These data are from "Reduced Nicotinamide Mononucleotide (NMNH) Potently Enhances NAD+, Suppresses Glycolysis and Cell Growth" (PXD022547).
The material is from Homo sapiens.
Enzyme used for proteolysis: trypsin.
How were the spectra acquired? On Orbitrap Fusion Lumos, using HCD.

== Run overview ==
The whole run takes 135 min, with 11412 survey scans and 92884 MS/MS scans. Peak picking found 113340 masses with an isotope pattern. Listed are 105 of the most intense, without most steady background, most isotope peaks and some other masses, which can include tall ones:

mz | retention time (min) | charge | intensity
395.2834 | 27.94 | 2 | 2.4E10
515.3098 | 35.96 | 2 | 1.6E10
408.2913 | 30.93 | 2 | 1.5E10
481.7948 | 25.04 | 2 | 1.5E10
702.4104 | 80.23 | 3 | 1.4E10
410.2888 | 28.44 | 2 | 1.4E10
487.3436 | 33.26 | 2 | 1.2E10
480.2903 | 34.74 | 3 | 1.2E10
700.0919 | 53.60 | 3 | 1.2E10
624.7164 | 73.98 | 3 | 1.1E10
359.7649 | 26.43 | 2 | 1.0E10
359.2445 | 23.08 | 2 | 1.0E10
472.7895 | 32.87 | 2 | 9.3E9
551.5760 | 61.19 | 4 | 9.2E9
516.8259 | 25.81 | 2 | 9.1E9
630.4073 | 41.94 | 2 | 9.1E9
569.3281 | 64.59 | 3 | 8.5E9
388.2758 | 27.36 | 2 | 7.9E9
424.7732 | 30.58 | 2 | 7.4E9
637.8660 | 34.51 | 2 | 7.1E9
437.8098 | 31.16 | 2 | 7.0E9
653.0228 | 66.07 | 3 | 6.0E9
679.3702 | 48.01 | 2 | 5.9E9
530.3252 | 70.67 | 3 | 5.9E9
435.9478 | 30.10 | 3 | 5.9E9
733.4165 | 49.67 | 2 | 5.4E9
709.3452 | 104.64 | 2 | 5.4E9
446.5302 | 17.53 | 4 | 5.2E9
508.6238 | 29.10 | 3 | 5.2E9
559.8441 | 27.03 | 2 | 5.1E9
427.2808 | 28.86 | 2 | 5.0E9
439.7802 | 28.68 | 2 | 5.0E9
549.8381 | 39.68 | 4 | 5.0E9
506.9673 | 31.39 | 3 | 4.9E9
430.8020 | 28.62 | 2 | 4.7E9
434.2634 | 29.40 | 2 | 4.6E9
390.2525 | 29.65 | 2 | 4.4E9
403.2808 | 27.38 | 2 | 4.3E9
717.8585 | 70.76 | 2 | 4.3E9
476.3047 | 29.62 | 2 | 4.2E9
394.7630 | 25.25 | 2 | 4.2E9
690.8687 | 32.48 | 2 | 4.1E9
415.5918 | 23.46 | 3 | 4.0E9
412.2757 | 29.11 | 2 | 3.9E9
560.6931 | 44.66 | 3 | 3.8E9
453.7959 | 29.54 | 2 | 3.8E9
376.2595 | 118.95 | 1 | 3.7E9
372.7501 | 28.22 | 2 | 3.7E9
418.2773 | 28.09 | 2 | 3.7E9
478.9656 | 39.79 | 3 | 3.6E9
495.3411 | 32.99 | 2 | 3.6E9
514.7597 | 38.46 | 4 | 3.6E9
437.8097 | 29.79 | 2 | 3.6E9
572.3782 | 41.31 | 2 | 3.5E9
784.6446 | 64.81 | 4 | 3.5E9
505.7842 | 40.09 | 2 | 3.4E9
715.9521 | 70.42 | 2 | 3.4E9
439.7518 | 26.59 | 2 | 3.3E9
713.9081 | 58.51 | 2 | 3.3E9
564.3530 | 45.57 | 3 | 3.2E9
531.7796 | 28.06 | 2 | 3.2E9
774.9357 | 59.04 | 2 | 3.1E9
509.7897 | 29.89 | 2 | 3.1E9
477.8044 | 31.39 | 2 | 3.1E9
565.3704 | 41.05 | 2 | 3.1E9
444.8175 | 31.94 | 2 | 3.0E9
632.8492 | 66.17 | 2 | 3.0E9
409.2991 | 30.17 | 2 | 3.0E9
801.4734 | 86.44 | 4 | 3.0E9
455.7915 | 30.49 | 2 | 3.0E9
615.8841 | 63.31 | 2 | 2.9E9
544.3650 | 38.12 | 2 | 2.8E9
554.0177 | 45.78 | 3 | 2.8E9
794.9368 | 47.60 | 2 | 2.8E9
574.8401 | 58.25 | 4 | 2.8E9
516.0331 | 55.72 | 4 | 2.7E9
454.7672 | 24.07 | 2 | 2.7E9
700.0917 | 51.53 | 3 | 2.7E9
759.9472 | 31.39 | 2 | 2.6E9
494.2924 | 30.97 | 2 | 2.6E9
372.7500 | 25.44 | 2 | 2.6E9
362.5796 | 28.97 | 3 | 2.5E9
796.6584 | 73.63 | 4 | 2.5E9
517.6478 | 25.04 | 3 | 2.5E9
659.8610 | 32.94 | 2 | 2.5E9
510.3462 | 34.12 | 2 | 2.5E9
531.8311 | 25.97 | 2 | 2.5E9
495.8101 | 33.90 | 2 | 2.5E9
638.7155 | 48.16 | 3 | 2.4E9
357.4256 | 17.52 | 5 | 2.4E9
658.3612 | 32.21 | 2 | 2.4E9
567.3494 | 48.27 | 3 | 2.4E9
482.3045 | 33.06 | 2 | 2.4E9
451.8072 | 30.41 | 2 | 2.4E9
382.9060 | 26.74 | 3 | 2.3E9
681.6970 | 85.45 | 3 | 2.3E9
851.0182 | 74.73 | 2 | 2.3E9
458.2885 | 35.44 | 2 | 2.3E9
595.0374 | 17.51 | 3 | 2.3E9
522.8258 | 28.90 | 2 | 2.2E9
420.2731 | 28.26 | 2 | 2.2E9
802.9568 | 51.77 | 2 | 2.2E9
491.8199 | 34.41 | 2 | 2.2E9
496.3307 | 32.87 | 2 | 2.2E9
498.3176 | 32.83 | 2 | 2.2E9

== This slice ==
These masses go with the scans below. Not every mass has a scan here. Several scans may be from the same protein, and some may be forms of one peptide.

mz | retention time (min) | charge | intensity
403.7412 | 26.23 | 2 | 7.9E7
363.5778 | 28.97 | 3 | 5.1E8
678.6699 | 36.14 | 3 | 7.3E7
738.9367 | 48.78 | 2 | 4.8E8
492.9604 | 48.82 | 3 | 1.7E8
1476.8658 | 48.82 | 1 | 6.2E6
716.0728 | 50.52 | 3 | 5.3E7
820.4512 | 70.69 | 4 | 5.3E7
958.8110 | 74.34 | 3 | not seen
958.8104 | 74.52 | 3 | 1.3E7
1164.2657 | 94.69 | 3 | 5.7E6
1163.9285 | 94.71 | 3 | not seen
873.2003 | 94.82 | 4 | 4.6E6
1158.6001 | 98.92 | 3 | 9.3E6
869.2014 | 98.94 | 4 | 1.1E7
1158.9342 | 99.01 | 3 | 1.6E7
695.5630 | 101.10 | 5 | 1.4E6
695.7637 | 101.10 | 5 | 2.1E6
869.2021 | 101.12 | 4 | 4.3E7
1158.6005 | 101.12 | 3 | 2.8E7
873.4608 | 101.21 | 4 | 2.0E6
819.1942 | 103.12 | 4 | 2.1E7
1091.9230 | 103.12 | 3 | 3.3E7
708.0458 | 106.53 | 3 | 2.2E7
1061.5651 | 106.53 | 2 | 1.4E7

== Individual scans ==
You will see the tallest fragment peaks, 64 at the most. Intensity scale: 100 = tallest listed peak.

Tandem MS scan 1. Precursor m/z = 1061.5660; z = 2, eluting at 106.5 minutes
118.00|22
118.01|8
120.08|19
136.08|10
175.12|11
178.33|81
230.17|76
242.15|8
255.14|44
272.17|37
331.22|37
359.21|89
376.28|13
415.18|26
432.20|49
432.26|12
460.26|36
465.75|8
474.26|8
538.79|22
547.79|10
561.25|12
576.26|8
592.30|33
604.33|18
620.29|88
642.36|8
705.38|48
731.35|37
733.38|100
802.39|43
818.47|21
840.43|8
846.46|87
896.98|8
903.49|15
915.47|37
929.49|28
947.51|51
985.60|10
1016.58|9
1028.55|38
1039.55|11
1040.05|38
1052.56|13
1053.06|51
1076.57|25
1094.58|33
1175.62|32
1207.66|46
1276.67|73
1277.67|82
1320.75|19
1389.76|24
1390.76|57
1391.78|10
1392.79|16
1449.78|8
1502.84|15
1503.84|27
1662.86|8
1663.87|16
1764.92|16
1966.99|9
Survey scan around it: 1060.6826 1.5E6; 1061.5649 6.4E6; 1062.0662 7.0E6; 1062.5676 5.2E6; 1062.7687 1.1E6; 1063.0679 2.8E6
Plausible peptides: {"[TMT6plex]-ETC[Carbamidomethyl]LITFLLAGIEC[Carbamidomethyl]PR": "99%"}
Peak annotations: 120.08 F immonium; 175.12 y(1); 230.17 whole tag; 242.15 LAG internal; 255.14 y(2)-NH3; 272.17 y(2); 331.22 a(1); 359.21 b(1); 415.18 y(3)-NH3; 432.20 y(3); 432.26 a(2); 460.26 b(2); 561.25 y(4); 592.30 a(3); 620.29 b(3); 705.38 a(4); 731.35 y(6); 733.38 b(4); 802.39 y(7); 818.47 a(5); 846.46 b(5); 915.47 y(8); 929.49 b(6)-H2O; 947.51 b(6); 1028.55 y(9); 1052.56 parent-H2O++; 1053.06 parent-NH3++; 1076.57 b(7)-H2O; 1094.58 b(7); 1175.62 y(10); 1207.66 b(8); 1276.67 y(11); 1277.67 y(11) isotope; 1320.75 b(9); 1389.76 y(12); 1391.78 b(10); 1392.79 b(10) isotope; 1502.84 y(13); 1503.84 y(13) isotope; 1662.86 y(14)

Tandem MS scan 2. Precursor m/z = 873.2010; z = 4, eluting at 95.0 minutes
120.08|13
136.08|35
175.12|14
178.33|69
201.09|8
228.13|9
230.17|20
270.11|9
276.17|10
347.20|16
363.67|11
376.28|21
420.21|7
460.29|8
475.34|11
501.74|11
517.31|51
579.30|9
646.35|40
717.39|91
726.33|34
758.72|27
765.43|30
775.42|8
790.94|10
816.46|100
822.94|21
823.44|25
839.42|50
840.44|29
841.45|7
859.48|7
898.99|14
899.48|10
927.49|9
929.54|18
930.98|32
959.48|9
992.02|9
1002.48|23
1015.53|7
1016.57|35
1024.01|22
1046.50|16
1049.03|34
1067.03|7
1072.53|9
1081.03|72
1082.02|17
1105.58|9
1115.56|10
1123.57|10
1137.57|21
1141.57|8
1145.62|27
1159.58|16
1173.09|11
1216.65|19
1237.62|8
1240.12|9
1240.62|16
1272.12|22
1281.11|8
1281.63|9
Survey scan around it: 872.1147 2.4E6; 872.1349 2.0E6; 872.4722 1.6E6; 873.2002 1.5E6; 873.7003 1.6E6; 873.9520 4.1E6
Plausible peptides: {"[TMT6plex]-EYGM[Oxidation]IYLGK[TMT6plex]DTN[Deamidated]GENIAESLVAEGLATR": "95%"}
Peak annotations: 136.08 Y immonium; 175.12 y(1); 201.09 AE internal; 228.13 NI internal; 230.17 whole tag; 276.17 y(2); 347.20 y(3); 460.29 y(4); 517.31 y(5); 579.30 b(3); 646.35 y(6); 717.39 y(7); 726.33 b(4); 765.43 b(9)++; 775.42 b(5)-CH4SO; 816.46 y(8); 822.94 b(10)++; 823.44 b(10)++ isotope; 839.42 b(5); 929.54 y(9); 930.98 b(12)++; 959.48 b(13)++; 1002.48 b(6); 1016.57 y(10); 1024.01 b(14)++; 1072.53 b(15)-NH3++; 1081.03 b(15)++; 1115.56 b(7); 1137.57 b(16)++; 1145.62 y(11); 1173.09 b(17)++; 1216.65 y(12); 1237.62 b(18)++; 1272.12 b(19)-H2O++; 1281.11 b(19)++

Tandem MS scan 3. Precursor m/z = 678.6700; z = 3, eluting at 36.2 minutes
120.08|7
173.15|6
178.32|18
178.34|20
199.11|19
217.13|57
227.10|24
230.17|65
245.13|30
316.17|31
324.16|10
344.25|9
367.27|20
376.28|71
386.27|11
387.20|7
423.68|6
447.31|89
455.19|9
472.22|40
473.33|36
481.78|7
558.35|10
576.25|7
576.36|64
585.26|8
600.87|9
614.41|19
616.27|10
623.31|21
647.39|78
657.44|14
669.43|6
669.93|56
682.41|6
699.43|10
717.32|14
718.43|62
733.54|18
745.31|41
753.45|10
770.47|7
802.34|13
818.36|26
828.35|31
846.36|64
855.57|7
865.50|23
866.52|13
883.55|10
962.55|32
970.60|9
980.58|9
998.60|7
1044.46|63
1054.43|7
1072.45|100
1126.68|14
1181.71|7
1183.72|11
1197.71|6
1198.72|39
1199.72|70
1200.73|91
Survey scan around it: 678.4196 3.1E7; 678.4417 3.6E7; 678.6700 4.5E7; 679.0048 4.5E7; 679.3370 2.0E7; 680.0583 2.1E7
Plausible peptides: {"READGSETPEPFAAEAK[TMT6plex]": "99%"}
Peak annotations: 120.08 F immonium; 199.11 TP internal; 217.13 PF-CO internal; 227.10 PE internal; 230.17 whole tag; 245.13 PF internal; 316.17 PFA internal; 324.16 PEP internal; 376.28 y(1); 387.20 PFAA internal; 423.68 b(8)++; 447.31 y(2); 455.19 b(4)-NH3; 472.22 b(4); 481.78 y(7)++; 558.35 y(3)-H2O; 576.25 b(11)-H2O++; 576.36 y(3); 585.26 b(11)++; 616.27 b(6); 647.39 y(4); 717.32 a(7); 718.43 y(5); 745.31 b(7); 818.36 a(8); 828.35 b(8)-H2O; 846.36 b(8); 865.50 y(6); 962.55 y(7); 1044.46 a(10); 1072.45 b(10)

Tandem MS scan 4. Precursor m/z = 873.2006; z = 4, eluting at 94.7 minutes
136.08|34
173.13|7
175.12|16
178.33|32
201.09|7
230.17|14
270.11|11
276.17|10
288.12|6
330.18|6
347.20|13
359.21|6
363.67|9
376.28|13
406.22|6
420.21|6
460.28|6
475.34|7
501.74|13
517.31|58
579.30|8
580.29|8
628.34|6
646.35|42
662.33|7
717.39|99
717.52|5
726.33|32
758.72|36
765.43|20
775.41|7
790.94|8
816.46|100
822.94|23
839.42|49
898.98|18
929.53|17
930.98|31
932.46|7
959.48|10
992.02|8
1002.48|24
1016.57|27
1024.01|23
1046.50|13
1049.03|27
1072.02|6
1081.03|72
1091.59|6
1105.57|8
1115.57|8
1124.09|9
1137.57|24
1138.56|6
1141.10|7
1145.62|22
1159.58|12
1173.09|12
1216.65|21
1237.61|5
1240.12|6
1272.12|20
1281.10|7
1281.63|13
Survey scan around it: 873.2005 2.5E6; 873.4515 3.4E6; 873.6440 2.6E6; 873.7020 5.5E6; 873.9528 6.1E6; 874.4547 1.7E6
Same precursor as scan 2 and at about the same time. The peaks in common include scan 2's y(5), y(6), y(7), y(8), y(9), y(10), y(11) and y(12).
Plausible peptides: {"[TMT6plex]-EYGM[Oxidation]IYLGK[TMT6plex]DTN[Deamidated]GENIAESLVAEGLATR": "95%"}
Peak annotations: 136.08 Y immonium; 175.12 y(1); 201.09 AE internal; 230.17 whole tag; 270.11 AES-H2O internal; 276.17 y(2); 288.12 AES internal; 330.18 y(3)-NH3; 347.20 y(3); 359.21 b(1); 460.28 y(4); 517.31 y(5); 579.30 b(3); 628.34 y(6)-H2O; 646.35 y(6); 662.33 b(4)-CH4SO; 717.39 y(7); 726.33 b(4); 765.43 b(9)++; 816.46 y(8); 822.94 b(10)++; 839.42 b(5); 929.53 y(9); 930.98 b(12)++; 959.48 b(13)++; 1002.48 b(6); 1016.57 y(10); 1024.01 b(14)++; 1072.02 b(15)-H2O++; 1081.03 b(15)++; 1115.57 b(7); 1137.57 b(16)++; 1145.62 y(11); 1173.09 b(17)++; 1216.65 y(12); 1237.61 b(18)++; 1272.12 b(19)-H2O++

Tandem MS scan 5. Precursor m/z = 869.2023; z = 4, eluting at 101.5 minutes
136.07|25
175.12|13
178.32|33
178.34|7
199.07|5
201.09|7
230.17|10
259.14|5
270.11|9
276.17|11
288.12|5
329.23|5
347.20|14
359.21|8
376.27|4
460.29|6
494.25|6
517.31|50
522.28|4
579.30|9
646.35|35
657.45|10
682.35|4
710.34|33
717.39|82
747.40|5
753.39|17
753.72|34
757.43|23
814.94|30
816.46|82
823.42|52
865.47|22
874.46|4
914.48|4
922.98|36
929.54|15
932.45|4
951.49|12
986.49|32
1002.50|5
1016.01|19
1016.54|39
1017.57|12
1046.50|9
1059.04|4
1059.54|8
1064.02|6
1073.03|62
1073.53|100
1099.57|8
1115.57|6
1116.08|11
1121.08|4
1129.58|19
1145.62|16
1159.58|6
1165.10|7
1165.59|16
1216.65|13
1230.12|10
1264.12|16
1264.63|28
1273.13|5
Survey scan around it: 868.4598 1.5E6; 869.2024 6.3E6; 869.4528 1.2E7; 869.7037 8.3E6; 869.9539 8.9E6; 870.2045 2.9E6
Compared with scan 4, this peptide measures about 15.99 Da lighter. The peaks in common include scan 4's y(4), y(5), y(6), y(7), y(8), y(9), y(11) and y(12). Moved by the same mass, divided by the ion's charge: scan 4's b(4) to 710.34, b(5) to 823.42, b(6) to 986.49, b(7) to 1099.57, b(9)++ to 757.43.
Plausible peptides: {"[TMT6plex]-EYGMIYLGK[TMT6plex]DTN[Deamidated]GENIAESLVAEGLATR": "98%"}
Peak annotations: 136.07 Y immonium; 175.12 y(1); 201.09 AE internal; 230.17 whole tag; 259.14 y(2)-NH3; 270.11 AES-H2O internal; 276.17 y(2); 288.12 AES internal; 347.20 y(3); 359.21 b(1); 460.29 y(4); 517.31 y(5); 522.28 b(2); 579.30 b(3); 646.35 y(6); 682.35 a(4); 710.34 b(4); 717.39 y(7); 757.43 b(9)++; 814.94 b(10)++; 816.46 y(8); 823.42 b(5); 865.47 b(11)++; 922.98 b(12)++; 929.54 y(9); 951.49 b(13)++; 986.49 b(6); 1016.01 b(14)++; 1064.02 b(15)-H2O++; 1073.03 b(15)++; 1073.53 b(15)++ isotope; 1099.57 b(7); 1129.58 b(16)++; 1145.62 y(11); 1216.65 y(12); 1264.12 b(19)-H2O++; 1264.63 b(19)-NH3++; 1273.13 b(19)++

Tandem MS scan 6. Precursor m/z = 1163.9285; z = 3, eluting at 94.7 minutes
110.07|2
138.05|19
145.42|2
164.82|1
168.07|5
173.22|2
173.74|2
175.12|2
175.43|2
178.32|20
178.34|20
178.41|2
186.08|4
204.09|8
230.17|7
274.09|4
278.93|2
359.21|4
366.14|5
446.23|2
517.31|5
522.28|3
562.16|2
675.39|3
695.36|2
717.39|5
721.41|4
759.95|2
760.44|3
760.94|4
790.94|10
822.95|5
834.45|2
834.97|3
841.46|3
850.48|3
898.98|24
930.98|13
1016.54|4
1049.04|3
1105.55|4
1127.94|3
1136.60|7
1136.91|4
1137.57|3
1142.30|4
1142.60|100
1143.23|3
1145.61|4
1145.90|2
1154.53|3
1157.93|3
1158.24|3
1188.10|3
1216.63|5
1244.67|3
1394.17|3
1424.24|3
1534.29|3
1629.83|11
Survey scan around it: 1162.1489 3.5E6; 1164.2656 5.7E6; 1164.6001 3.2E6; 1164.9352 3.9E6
The same neutral mass as scan 4, in a different charge state and at about the same time. Shared peaks include scan 4's b(10)++, b(12)++, b(16)++, y(1), y(5), y(7), y(11) and y(12).
Plausible peptides: {"[TMT6plex]-EYGM[Oxidation]IYLGK[TMT6plex]DTN[Deamidated]GENIAESLVAEGLATR": "90%"}
Peak annotations: 175.12 y(1); 230.17 whole tag; 359.21 b(1); 517.31 y(5); 522.28 b(2); 717.39 y(7); 822.95 b(10)++; 930.98 b(12)++; 1137.57 b(16)++; 1142.60 parent-CH4SO+++; 1145.61 y(11); 1157.93 parent-H2O+++; 1158.24 parent-NH3+++; 1188.10 y(21)++; 1216.63 y(12); 1244.67 y(22)++; 1629.83 y(16)

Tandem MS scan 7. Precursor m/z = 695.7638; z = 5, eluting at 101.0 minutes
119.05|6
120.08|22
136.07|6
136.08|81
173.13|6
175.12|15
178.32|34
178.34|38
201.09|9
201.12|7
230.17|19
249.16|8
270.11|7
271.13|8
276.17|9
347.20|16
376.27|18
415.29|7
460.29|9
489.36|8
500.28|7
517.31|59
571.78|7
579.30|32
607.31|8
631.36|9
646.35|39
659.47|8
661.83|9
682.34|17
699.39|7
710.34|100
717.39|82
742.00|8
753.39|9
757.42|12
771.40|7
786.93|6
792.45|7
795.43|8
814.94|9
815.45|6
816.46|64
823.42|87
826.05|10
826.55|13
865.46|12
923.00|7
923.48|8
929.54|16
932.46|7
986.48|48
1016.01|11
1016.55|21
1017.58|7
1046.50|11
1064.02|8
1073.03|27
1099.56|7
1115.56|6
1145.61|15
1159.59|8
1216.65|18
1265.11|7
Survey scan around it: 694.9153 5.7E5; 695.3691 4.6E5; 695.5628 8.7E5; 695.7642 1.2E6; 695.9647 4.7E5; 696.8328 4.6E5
Plausible peptides: {"[TMT6plex]-EYGMIYLGK[TMT6plex]DTN[Deamidated]GENIAESLVAEGLATR isolated at M+1": "85%"}
Peak annotations: 136.08 Y immonium; 173.13 SL-CO internal; 175.12 y(1); 201.09 AE internal; 201.12 SL internal; 230.17 whole tag; 276.17 y(2); 347.20 y(3); 415.29 GK[TMT6plex] internal; 460.29 y(4); 500.28 y(5)-NH3; 517.31 y(5); 579.30 b(3); 631.36 GK[TMT6plex]DT internal; 646.35 y(6); 682.34 a(4); 710.34 b(4); 717.39 y(7); 757.42 b(9)++; 795.43 a(5); 814.94 b(10)++; 816.46 y(8); 823.42 b(5); 865.46 b(11)++; 929.54 y(9); 986.48 b(6); 1016.01 b(14)++; 1064.02 b(15)-H2O++; 1073.03 b(15)++; 1145.61 y(11); 1216.65 y(12)

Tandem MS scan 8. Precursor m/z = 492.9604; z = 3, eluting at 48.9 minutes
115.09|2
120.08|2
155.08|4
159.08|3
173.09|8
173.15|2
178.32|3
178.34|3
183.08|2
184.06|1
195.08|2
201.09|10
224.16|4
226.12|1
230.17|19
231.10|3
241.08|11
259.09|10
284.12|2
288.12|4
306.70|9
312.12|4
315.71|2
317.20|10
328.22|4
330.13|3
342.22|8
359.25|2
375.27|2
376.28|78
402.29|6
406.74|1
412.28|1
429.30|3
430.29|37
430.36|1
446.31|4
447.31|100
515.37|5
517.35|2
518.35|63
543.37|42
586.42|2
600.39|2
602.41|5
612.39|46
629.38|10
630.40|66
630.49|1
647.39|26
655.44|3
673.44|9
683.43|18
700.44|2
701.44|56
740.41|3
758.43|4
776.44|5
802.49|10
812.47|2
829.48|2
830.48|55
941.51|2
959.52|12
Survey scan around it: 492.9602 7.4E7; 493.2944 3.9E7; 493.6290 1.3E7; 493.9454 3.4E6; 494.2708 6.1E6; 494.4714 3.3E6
Plausible peptides: {"[TMT6plex]-SLLSAEEAAK[TMT6plex]": "99%"}
Peak annotations: 159.08 SA internal; 173.09 AE-CO internal; 183.08 AE-H2O internal; 201.09 AE internal; 224.16 y(2)++; 230.17 whole tag; 231.10 EE-CO internal; 241.08 EE-H2O internal; 259.09 EE internal; 288.12 SAE internal; 312.12 AEE-H2O internal; 317.20 b(1); 330.13 AEE internal; 359.25 y(1)-NH3; 376.28 y(1); 402.29 a(2); 412.28 b(2)-H2O; 429.30 y(2)-H2O; 430.29 b(2); 447.31 y(2); 515.37 a(3); 518.35 y(3); 543.37 b(3); 602.41 a(4); 612.39 b(4)-H2O; 629.38 y(4)-H2O; 630.40 b(4); 647.39 y(4); 673.44 a(5); 683.43 b(5)-H2O; 701.44 b(5); 758.43 y(5)-H2O; 776.44 y(5); 802.49 a(6); 812.47 b(6)-H2O; 830.48 b(6); 941.51 b(7)-H2O; 959.52 b(7)

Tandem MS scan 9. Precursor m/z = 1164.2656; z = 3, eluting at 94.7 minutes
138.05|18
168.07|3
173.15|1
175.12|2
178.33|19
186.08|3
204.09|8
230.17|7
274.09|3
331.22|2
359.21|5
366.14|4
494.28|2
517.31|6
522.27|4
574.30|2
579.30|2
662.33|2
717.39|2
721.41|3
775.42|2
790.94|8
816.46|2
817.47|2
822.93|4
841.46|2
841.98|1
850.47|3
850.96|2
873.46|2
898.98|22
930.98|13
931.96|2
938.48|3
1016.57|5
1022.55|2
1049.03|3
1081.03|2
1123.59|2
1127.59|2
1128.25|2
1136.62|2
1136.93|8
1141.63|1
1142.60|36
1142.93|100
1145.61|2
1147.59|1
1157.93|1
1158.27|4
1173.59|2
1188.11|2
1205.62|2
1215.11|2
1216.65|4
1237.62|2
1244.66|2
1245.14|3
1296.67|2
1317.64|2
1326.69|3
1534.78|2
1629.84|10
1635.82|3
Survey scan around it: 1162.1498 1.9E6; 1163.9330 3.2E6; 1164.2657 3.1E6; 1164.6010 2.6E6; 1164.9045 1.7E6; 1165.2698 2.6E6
Plausible peptides: {"[TMT6plex]-EYGM[Oxidation]IYLGK[TMT6plex]DTN[Deamidated]GENIAESLVAEGLATR isolated at M+1": "90%"}
Peak annotations: 175.12 y(1); 230.17 whole tag; 331.22 a(1); 359.21 b(1); 494.28 a(2); 517.31 y(5); 522.27 b(2); 579.30 b(3); 662.33 b(4)-CH4SO; 717.39 y(7); 775.42 b(5)-CH4SO; 816.46 y(8); 822.93 b(10)++; 873.46 b(11)++; 930.98 b(12)++; 938.48 b(6)-CH4SO; 1016.57 y(10); 1081.03 b(15)++; 1127.59 y(11)-H2O; 1142.60 parent-CH4SO+++; 1142.93 parent-CH4SO+++ isotope; 1145.61 y(11); 1157.93 parent-H2O+++; 1158.27 parent-NH3+++; 1188.11 y(21)++; 1216.65 y(12); 1237.62 b(18)++; 1244.66 y(22)++; 1629.84 y(16)

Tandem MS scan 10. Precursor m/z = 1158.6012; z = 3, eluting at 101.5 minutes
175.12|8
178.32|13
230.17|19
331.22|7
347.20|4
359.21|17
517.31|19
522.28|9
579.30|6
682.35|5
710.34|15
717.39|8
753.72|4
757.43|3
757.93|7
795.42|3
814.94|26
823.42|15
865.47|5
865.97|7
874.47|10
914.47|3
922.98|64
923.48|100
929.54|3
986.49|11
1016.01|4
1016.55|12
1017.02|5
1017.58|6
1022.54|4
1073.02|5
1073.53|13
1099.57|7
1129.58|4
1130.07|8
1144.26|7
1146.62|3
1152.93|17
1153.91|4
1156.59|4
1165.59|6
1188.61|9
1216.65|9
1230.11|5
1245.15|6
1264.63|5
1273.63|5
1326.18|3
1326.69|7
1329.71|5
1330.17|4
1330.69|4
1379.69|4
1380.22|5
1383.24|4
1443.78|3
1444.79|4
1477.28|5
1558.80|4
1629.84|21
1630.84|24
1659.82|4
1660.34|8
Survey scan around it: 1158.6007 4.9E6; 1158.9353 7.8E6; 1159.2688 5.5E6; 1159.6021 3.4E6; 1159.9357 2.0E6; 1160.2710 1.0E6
Same neutral mass as scan 5, at another charge and at about the same time. Recurring here: that scan's b(15)++, b(16)++, y(1), y(3), y(5), y(7), y(9) and y(12).
Plausible peptides: {"[TMT6plex]-EYGMIYLGK[TMT6plex]DTN[Deamidated]GENIAESLVAEGLATR": "98%"}
Peak annotations: 175.12 y(1); 230.17 whole tag; 331.22 a(1); 347.20 y(3); 359.21 b(1); 517.31 y(5); 522.28 b(2); 579.30 b(3); 682.35 a(4); 710.34 b(4); 717.39 y(7); 757.43 b(9)++; 795.42 a(5); 814.94 b(10)++; 823.42 b(5); 865.47 b(11)++; 865.97 b(11)++ isotope; 914.47 b(12)-NH3++; 922.98 b(12)++; 923.48 b(12)++ isotope; 929.54 y(9); 986.49 b(6); 1016.01 b(14)++; 1073.02 b(15)++; 1099.57 b(7); 1129.58 b(16)++; 1130.07 b(16)++ isotope; 1152.93 parent-NH3+++; 1156.59 b(8); 1216.65 y(12); 1264.63 b(19)-NH3++; 1326.18 y(23)++; 1326.69 y(23)++ isotope; 1443.78 y(14); 1444.79 y(14) isotope; 1629.84 y(16); 1630.84 y(16) isotope

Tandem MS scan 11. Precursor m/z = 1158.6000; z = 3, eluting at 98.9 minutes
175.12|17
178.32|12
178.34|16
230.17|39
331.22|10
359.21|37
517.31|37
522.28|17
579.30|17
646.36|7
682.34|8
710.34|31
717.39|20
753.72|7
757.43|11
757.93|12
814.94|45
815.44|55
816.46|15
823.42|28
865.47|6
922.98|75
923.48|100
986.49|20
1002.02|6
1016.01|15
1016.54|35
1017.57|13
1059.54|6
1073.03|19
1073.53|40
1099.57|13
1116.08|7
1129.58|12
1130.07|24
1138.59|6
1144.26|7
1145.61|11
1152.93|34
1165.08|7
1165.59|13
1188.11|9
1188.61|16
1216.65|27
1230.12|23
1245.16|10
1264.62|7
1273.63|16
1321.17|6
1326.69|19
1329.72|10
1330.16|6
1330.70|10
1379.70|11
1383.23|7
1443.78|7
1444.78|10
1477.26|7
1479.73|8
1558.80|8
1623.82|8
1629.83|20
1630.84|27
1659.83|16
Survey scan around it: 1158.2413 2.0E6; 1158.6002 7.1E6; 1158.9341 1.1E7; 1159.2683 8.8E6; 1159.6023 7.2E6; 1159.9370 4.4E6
Same neutral mass as scan 5, at another charge, but 3 min earlier. Recurring here: that scan's b(16)++, y(1), y(5), y(6), y(7), y(8), y(11) and y(12).
Plausible peptides: {"[TMT6plex]-EYGMIYLGK[TMT6plex]DTN[Deamidated]GENIAESLVAEGLATR": "98%"}
Peak annotations: 175.12 y(1); 230.17 whole tag; 331.22 a(1); 359.21 b(1); 517.31 y(5); 522.28 b(2); 579.30 b(3); 646.36 y(6); 682.34 a(4); 710.34 b(4); 717.39 y(7); 757.43 b(9)++; 757.93 b(9)++ isotope; 814.94 b(10)++; 815.44 b(10)++ isotope; 816.46 y(8); 823.42 b(5); 865.47 b(11)++; 922.98 b(12)++; 923.48 b(12)++ isotope; 986.49 b(6); 1016.01 b(14)++; 1073.03 b(15)++; 1073.53 b(15)++ isotope; 1099.57 b(7); 1129.58 b(16)++; 1130.07 b(16)++ isotope; 1138.59 b(8)-H2O; 1145.61 y(11); 1152.93 parent-NH3+++; 1165.08 b(17)++; 1165.59 b(17)++ isotope; 1188.11 y(21)++; 1188.61 y(21)++ isotope; 1216.65 y(12); 1264.62 b(19)-NH3++; 1443.78 y(14); 1444.78 y(14) isotope; 1629.83 y(16); 1630.84 y(16) isotope

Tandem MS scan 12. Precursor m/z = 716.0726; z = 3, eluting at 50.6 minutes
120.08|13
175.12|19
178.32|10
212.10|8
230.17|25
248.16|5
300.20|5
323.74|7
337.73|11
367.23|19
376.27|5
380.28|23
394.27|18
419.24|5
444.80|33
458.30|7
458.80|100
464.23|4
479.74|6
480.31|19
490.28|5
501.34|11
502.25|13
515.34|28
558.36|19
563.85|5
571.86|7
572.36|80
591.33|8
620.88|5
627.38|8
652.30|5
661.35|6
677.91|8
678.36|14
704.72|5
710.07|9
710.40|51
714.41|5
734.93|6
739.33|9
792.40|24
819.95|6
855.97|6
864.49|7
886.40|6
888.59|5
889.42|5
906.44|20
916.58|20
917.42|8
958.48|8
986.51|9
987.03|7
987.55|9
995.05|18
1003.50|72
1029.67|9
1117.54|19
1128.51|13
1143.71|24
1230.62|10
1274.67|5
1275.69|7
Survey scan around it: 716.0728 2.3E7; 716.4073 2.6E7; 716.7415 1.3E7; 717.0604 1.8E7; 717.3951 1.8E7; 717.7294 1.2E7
Plausible peptides: {"[TMT6plex]-K[TMT6plex]SLELNPNNSTAMLR": "99%"}
Peak annotations: 175.12 y(1); 212.10 NP internal; 230.17 whole tag; 337.73 b(2)++; 394.27 b(3)++; 419.24 y(3); 458.80 b(4)++; 490.28 y(4); 502.25 y(9)++; 515.34 b(5)++; 563.85 b(6)-NH3++; 572.36 b(6)++; 591.33 y(5); 620.88 b(7)++; 677.91 b(8)++; 678.36 y(6); 710.07 parent-H2O+++; 710.40 parent-NH3+++; 734.93 b(9)++; 792.40 y(7); 855.97 b(12)-NH3++; 864.49 b(12)++; 888.59 a(4); 889.42 y(8)-NH3; 906.44 y(8); 916.58 b(4); 1003.50 y(9); 1029.67 b(5); 1117.54 y(10); 1143.71 b(6); 1230.62 y(11)

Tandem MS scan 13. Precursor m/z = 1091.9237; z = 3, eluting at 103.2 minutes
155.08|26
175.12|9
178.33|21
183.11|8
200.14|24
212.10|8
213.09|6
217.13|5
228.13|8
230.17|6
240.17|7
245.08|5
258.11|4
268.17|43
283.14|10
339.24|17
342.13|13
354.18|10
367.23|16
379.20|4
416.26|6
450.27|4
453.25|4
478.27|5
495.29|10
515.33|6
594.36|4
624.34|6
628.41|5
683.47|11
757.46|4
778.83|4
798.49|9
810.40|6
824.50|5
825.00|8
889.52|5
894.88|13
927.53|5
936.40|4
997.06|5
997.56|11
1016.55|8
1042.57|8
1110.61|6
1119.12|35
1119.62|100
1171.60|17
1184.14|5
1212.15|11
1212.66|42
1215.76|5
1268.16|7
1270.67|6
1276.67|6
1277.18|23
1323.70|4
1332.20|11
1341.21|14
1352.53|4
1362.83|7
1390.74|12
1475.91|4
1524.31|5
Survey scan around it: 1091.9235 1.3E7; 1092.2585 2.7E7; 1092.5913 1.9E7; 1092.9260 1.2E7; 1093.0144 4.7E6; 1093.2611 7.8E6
Plausible peptides: {"NLPGLVQEGEPFSEEATLFTK[TMT6plex]ELVLQR": "99%"}
Peak annotations: 175.12 y(1); 200.14 a(2); 228.13 b(2); 230.17 whole tag; 268.17 LPG internal; 367.23 PGLV internal; 416.26 y(3); 478.27 b(5)-NH3; 495.29 b(5); 515.33 y(4); 594.36 b(6); 624.34 PGLVQE internal; 628.41 y(5); 757.46 y(6); 824.50 y(12)++; 825.00 y(12)++ isotope; 997.06 y(15)++; 997.56 y(15)++ isotope; 1110.61 y(17)-NH3++; 1119.12 y(17)++; 1212.15 y(19)++; 1215.76 y(8); 1268.16 y(20)-NH3++; 1276.67 y(20)++; 1332.20 y(21)-NH3++; 1362.83 y(9); 1475.91 y(10)

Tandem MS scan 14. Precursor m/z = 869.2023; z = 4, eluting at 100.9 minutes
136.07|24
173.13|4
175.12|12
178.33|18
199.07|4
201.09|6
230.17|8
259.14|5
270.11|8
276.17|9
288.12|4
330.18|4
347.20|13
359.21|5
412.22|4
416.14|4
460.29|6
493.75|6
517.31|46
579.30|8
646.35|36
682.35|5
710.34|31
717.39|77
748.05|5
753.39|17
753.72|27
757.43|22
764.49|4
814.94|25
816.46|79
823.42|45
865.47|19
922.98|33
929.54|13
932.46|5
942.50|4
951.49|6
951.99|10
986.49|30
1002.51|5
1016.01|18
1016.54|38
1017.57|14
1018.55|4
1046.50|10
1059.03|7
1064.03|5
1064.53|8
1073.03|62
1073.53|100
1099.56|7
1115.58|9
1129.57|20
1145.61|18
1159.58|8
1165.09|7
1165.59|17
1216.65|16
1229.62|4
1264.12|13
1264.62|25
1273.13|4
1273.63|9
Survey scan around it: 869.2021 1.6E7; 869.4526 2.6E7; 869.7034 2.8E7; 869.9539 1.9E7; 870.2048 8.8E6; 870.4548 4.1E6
Same precursor as scan 5. Shared peaks include that scan's y(4), y(5), y(6), y(7), y(8), y(9), y(11) and y(12).
Plausible peptides: {"[TMT6plex]-EYGMIYLGK[TMT6plex]DTN[Deamidated]GENIAESLVAEGLATR": "98%"}
Peak annotations: 136.07 Y immonium; 175.12 y(1); 201.09 AE internal; 230.17 whole tag; 259.14 y(2)-NH3; 270.11 AES-H2O internal; 276.17 y(2); 288.12 AES internal; 330.18 y(3)-NH3; 347.20 y(3); 359.21 b(1); 416.14 N[Deamidated]GEN internal; 460.29 y(4); 517.31 y(5); 579.30 b(3); 646.35 y(6); 682.35 a(4); 710.34 b(4); 717.39 y(7); 757.43 b(9)++; 814.94 b(10)++; 816.46 y(8); 823.42 b(5); 865.47 b(11)++; 922.98 b(12)++; 929.54 y(9); 951.49 b(13)++; 951.99 b(13)++ isotope; 986.49 b(6); 1016.01 b(14)++; 1064.03 b(15)-H2O++; 1064.53 b(15)-H2O++ isotope; 1073.03 b(15)++; 1073.53 b(15)++ isotope; 1099.56 b(7); 1129.57 b(16)++; 1145.61 y(11); 1165.09 b(17)++; 1165.59 b(17)++ isotope; 1216.65 y(12); 1229.62 b(18)++; 1264.12 b(19)-H2O++; 1264.62 b(19)-NH3++; 1273.13 b(19)++; 1273.63 b(19)++ isotope

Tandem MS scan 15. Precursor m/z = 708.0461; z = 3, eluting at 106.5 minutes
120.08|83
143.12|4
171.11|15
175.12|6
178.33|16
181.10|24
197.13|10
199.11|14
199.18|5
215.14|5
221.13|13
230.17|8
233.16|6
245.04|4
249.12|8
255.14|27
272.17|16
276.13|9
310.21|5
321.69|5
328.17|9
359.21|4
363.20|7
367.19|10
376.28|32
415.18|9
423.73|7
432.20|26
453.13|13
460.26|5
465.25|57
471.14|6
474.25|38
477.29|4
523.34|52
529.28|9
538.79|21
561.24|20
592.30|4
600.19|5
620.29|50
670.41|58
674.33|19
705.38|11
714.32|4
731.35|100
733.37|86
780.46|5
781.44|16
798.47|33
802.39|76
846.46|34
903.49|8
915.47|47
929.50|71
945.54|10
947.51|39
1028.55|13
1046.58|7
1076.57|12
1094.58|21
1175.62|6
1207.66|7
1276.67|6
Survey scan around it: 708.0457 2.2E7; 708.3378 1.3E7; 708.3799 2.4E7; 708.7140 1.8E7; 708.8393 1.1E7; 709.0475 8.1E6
Same neutral mass as scan 1, in a different charge state and at about the same time. Shared peaks include scan 1's y(3), y(4), y(6), y(7), y(8), y(9), y(10) and y(11).
Plausible peptides: {"[TMT6plex]-ETC[Carbamidomethyl]LITFLLAGIEC[Carbamidomethyl]PR": "99%"}
Peak annotations: 120.08 F immonium; 143.12 GI-CO internal; 171.11 GI internal; 175.12 y(1); 197.13 IT-H2O internal; 215.14 IT internal; 221.13 TF-CO internal; 230.17 whole tag; 249.12 TF internal; 255.14 y(2)-NH3; 272.17 y(2); 359.21 b(1); 415.18 y(3)-NH3; 432.20 y(3); 460.26 b(2); 561.24 y(4); 592.30 a(3); 620.29 b(3); 674.33 y(5); 705.38 a(4); 714.32 y(6)-NH3; 731.35 y(6); 733.37 b(4); 802.39 y(7); 846.46 b(5); 915.47 y(8); 929.50 b(6)-H2O; 947.51 b(6); 1028.55 y(9); 1076.57 b(7)-H2O; 1094.58 b(7); 1175.62 y(10); 1207.66 b(8); 1276.67 y(11)

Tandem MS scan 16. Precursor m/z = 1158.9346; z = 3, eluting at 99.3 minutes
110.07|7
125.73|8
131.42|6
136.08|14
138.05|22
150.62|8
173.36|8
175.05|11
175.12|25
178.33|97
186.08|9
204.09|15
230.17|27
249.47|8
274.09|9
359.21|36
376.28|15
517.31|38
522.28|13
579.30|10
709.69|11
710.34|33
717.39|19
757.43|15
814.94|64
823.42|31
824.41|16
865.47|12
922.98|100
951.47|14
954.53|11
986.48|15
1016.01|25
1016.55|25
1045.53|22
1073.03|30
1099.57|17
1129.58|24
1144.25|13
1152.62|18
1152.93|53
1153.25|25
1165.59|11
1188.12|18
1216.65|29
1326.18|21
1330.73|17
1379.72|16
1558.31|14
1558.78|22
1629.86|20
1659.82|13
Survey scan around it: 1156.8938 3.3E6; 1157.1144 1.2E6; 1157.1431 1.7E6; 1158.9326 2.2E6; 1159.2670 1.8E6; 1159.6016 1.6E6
Plausible peptides: {"[TMT6plex]-EYGMIYLGK[TMT6plex]DTN[Deamidated]GENIAESLVAEGLATR isolated at M+1": "90%"}
Peak annotations: 136.08 Y immonium; 175.12 y(1); 230.17 whole tag; 359.21 b(1); 517.31 y(5); 522.28 b(2); 579.30 b(3); 710.34 b(4); 717.39 y(7); 757.43 b(9)++; 814.94 b(10)++; 823.42 b(5); 865.47 b(11)++; 922.98 b(12)++; 951.47 b(13)++; 986.48 b(6); 1016.01 b(14)++; 1073.03 b(15)++; 1099.57 b(7); 1129.58 b(16)++; 1152.93 parent-NH3+++; 1188.12 y(21)++; 1216.65 y(12); 1326.18 y(23)++; 1558.31 y(27)++; 1629.86 y(16)

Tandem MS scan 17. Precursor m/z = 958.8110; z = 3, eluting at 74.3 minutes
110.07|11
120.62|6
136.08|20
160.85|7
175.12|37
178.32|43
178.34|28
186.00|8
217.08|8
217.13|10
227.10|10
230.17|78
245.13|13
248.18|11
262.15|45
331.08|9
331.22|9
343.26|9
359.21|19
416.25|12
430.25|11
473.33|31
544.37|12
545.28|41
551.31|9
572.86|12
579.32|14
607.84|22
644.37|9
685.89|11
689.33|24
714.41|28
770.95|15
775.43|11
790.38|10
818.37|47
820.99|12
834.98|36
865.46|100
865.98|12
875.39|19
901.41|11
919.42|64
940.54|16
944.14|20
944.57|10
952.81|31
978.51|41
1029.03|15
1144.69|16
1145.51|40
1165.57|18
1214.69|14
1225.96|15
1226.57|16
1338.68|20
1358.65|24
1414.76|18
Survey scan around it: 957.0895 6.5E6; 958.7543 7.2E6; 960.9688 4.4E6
Plausible peptides: {"[TMT6plex]-EADGSETPEPFAAEAK[TMT6plex]FFTESR": "99%"}
Peak annotations: 175.12 y(1); 217.08 SE internal; 227.10 PE internal; 230.17 whole tag; 245.13 y(2)-NH3; 262.15 y(2); 331.22 a(1); 359.21 b(1); 430.25 b(2); 545.28 b(3); 607.84 y(8)++; 689.33 b(5); 790.38 a(6); 818.37 b(6); 865.46 y(13)++; 901.41 b(7)-H2O; 919.42 b(7); 952.81 parent-H2O+++; 978.51 y(15)++; 1029.03 y(16)++; 1145.51 b(9); 1165.57 y(19)++; 1214.69 y(8); 1414.76 y(10)

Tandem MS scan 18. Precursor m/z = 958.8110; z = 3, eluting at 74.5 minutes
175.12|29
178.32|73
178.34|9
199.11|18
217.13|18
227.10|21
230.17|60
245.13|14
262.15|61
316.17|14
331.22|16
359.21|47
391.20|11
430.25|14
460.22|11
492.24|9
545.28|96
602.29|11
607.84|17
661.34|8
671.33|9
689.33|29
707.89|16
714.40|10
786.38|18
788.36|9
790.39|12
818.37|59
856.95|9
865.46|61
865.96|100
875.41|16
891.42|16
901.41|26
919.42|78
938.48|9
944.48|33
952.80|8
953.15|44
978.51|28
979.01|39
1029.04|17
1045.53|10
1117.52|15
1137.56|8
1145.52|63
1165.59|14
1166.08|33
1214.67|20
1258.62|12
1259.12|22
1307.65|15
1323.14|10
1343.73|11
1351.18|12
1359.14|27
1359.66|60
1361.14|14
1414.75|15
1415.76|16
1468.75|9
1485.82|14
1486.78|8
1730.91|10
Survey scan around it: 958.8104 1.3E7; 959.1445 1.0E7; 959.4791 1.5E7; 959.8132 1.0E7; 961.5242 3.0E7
The same precursor as scan 17 and at about the same time. Recurring here: scan 17's y(2), y(8), y(8)++, y(10), y(13)++, y(15)++, y(16)++ and y(19)++.
Plausible peptides: {"[TMT6plex]-EADGSETPEPFAAEAK[TMT6plex]FFTESR": "99%"}
Peak annotations: 175.12 y(1); 199.11 TP internal; 227.10 PE internal; 230.17 whole tag; 245.13 y(2)-NH3; 262.15 y(2); 316.17 PFA internal; 331.22 a(1); 359.21 b(1); 391.20 y(3); 430.25 b(2); 492.24 y(4); 545.28 b(3); 602.29 b(4); 607.84 y(8)++; 661.34 a(5); 671.33 b(5)-H2O; 689.33 b(5); 707.89 y(10)++; 786.38 y(6); 818.37 b(6); 856.95 y(13)-NH3++; 865.46 y(13)++; 865.96 y(13)++ isotope; 891.42 a(7); 901.41 b(7)-H2O; 919.42 b(7); 952.80 parent-H2O+++; 953.15 parent-NH3+++; 978.51 y(15)++; 979.01 y(15)++ isotope; 1029.04 y(16)++; 1117.52 a(9); 1145.52 b(9); 1165.59 y(19)++; 1214.67 y(8); 1258.62 y(21)++; 1259.12 y(21)++ isotope; 1343.73 y(9); 1414.75 y(10); 1415.76 y(10) isotope; 1468.75 y(11)-NH3

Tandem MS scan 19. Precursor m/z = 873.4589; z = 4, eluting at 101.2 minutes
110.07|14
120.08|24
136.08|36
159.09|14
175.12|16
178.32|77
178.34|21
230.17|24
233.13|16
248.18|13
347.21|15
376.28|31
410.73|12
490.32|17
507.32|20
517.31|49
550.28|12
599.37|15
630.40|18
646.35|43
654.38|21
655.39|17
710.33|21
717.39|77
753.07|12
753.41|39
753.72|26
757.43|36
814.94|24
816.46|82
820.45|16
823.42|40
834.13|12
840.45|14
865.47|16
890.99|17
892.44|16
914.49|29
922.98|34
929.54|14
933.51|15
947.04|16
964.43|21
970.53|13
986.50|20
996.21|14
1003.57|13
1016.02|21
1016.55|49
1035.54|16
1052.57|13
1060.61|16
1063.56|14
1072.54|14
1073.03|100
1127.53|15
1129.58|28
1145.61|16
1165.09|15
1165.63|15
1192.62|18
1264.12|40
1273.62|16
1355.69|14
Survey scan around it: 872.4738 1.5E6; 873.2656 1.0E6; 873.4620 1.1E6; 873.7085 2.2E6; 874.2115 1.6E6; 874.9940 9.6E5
Plausible peptides: {"[TMT6plex]-EYGM[Oxidation]IYLGK[TMT6plex]DTNGENIAESLVAEGLATR isolated at M+2": "85%", "[TMT6plex]-EYGM[Oxidation]IYLGK[TMT6plex]DTN[Deamidated]GENIAESLVAEGLATR isolated at M+1": "5%"}
Peak annotations (top candidate): 136.08 Y immonium; 175.12 y(1); 230.17 whole tag; 347.21 y(3); 517.31 y(5); 646.35 y(6); 717.39 y(7); 816.46 y(8); 929.54 y(9); 1145.61 y(11)

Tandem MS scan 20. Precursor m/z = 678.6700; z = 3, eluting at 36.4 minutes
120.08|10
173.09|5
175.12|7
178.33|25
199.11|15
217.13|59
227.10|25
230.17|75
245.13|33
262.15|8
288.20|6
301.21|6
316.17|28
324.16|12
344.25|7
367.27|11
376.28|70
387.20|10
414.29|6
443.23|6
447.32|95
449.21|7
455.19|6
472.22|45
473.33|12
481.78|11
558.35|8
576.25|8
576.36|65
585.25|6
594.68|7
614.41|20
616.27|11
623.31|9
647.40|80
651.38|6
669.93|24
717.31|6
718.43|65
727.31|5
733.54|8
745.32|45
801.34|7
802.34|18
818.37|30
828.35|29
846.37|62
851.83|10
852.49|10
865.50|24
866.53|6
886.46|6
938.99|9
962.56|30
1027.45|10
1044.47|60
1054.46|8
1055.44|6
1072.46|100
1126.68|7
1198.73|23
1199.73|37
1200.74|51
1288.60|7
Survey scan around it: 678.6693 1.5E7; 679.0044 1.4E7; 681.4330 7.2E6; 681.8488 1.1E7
The same precursor as scan 3 and at about the same time. Recurring here: that scan's y(1), y(2), y(3), y(4), y(5), y(6), y(7) and y(7)++.
Plausible peptides: {"READGSETPEPFAAEAK[TMT6plex]": "99%"}
Peak annotations: 120.08 F immonium; 199.11 TP internal; 217.13 PF-CO internal; 227.10 PE internal; 230.17 whole tag; 245.13 PF internal; 316.17 PFA internal; 324.16 PEP internal; 376.28 y(1); 387.20 PFAA internal; 447.32 y(2); 455.19 b(4)-NH3; 472.22 b(4); 481.78 y(7)++; 558.35 y(3)-H2O; 576.25 b(11)-H2O++; 576.36 y(3); 616.27 b(6); 647.40 y(4); 718.43 y(5); 727.31 b(7)-H2O; 745.32 b(7); 818.37 a(8); 828.35 b(8)-H2O; 846.37 b(8); 865.50 y(6); 962.56 y(7); 1044.47 a(10); 1055.44 b(10)-NH3; 1072.46 b(10)

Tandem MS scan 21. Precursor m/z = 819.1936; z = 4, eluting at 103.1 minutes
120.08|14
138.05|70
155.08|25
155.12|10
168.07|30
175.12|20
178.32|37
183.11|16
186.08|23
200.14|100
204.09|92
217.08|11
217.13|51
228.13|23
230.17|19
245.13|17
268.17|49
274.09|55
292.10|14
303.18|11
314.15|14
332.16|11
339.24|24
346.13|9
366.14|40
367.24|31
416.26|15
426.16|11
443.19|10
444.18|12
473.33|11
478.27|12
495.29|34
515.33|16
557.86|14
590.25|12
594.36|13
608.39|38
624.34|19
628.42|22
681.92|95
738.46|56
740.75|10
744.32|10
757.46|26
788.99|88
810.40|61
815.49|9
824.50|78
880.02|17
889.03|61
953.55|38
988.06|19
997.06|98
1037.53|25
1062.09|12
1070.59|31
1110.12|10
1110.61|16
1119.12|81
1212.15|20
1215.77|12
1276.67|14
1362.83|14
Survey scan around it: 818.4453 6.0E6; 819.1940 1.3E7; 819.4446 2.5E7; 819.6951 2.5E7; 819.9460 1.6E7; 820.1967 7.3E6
The same neutral mass as scan 13, in a different charge state and at about the same time. Recurring here: that scan's y(6), y(8), y(9), y(12)++, y(15)++, y(17)++, y(19)++ and y(20)++.
Plausible peptides: {"NLPGLVQEGEPFSEEATLFTK[TMT6plex]ELVLQR": "99%"}
Peak annotations: 120.08 F immonium; 155.08 PG internal; 175.12 y(1); 200.14 a(2); 217.08 SE internal; 217.13 PF-CO internal; 228.13 b(2); 230.17 whole tag; 245.13 PF internal; 268.17 LPG internal; 303.18 y(2); 314.15 PFS-H2O internal; 332.16 PFS internal; 346.13 SEE internal; 367.24 PGLV internal; 416.26 y(3); 444.18 QEGE internal; 478.27 b(5)-NH3; 495.29 b(5); 515.33 y(4); 557.86 y(7)++; 590.25 PFSEE internal; 594.36 b(6); 608.39 y(8)++; 624.34 PGLVQE internal; 628.42 y(5); 681.92 y(9)++; 738.46 y(10)++; 757.46 y(6); 788.99 y(11)++; 815.49 y(12)-H2O++; 824.50 y(12)++; 880.02 y(13)-H2O++; 889.03 y(13)++; 953.55 y(14)++; 988.06 y(15)-H2O++; 997.06 y(15)++; 1037.53 b(10); 1062.09 y(16)-NH3++; 1070.59 y(16)++; 1110.12 y(17)-H2O++; 1110.61 y(17)-NH3++; 1119.12 y(17)++; 1212.15 y(19)++; 1215.77 y(8); 1276.67 y(20)++; 1362.83 y(9)

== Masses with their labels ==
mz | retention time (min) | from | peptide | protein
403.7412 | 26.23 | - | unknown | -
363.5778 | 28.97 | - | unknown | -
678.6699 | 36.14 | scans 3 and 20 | READGSETPEPFAAEAK[TMT6plex] | SND1
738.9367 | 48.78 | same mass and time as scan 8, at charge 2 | [TMT6plex]-SLLSAEEAAK[TMT6plex] | SND1
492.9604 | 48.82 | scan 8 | [TMT6plex]-SLLSAEEAAK[TMT6plex] | SND1
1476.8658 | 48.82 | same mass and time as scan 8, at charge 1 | [TMT6plex]-SLLSAEEAAK[TMT6plex] | SND1
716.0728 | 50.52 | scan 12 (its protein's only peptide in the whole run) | [TMT6plex]-K[TMT6plex]SLELNPNNSTAMLR | SUGT1 (rests on one peptide)
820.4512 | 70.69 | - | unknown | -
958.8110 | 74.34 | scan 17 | [TMT6plex]-EADGSETPEPFAAEAK[TMT6plex]FFTESR | SND1
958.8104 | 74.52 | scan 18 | [TMT6plex]-EADGSETPEPFAAEAK[TMT6plex]FFTESR | SND1
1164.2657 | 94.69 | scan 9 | [TMT6plex]-EYGM[Oxidation]IYLGK[TMT6plex]DTN[Deamidated]GENIAESLVAEGLATR isolated at M+1 | SND1
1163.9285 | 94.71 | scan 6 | [TMT6plex]-EYGM[Oxidation]IYLGK[TMT6plex]DTN[Deamidated]GENIAESLVAEGLATR | SND1
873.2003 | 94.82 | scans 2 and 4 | [TMT6plex]-EYGM[Oxidation]IYLGK[TMT6plex]DTN[Deamidated]GENIAESLVAEGLATR | SND1
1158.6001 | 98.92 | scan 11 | [TMT6plex]-EYGMIYLGK[TMT6plex]DTN[Deamidated]GENIAESLVAEGLATR | SND1
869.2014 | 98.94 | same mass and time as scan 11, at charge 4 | [TMT6plex]-EYGMIYLGK[TMT6plex]DTN[Deamidated]GENIAESLVAEGLATR | SND1
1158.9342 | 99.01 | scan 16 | [TMT6plex]-EYGMIYLGK[TMT6plex]DTN[Deamidated]GENIAESLVAEGLATR isolated at M+1 | SND1
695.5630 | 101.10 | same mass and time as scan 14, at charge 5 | [TMT6plex]-EYGMIYLGK[TMT6plex]DTN[Deamidated]GENIAESLVAEGLATR | SND1
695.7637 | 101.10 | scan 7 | [TMT6plex]-EYGMIYLGK[TMT6plex]DTN[Deamidated]GENIAESLVAEGLATR isolated at M+1 | SND1
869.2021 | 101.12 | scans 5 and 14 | [TMT6plex]-EYGMIYLGK[TMT6plex]DTN[Deamidated]GENIAESLVAEGLATR | SND1
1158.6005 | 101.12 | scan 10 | [TMT6plex]-EYGMIYLGK[TMT6plex]DTN[Deamidated]GENIAESLVAEGLATR | SND1
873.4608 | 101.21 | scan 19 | [TMT6plex]-EYGM[Oxidation]IYLGK[TMT6plex]DTNGENIAESLVAEGLATR isolated at M+2 | SND1
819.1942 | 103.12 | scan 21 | NLPGLVQEGEPFSEEATLFTK[TMT6plex]ELVLQR | SND1
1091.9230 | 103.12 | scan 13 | NLPGLVQEGEPFSEEATLFTK[TMT6plex]ELVLQR | SND1
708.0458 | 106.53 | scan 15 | [TMT6plex]-ETC[Carbamidomethyl]LITFLLAGIEC[Carbamidomethyl]PR | SND1
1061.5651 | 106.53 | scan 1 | [TMT6plex]-ETC[Carbamidomethyl]LITFLLAGIEC[Carbamidomethyl]PR | SND1

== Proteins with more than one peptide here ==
- Scans 1, 2, 3, 4, 5, 6, 7, 8, 9, 10, 11, 13, 14, 15, 16, 17, 18, 19, 20 and 21: 6 peptides of Staphylococcal nuclease domain-containing protein 1 (SND1, Q7KZF4). These scans cover residues 108-135, 233-255, 547-562, 566-592 and 642-651 of its 910 residues.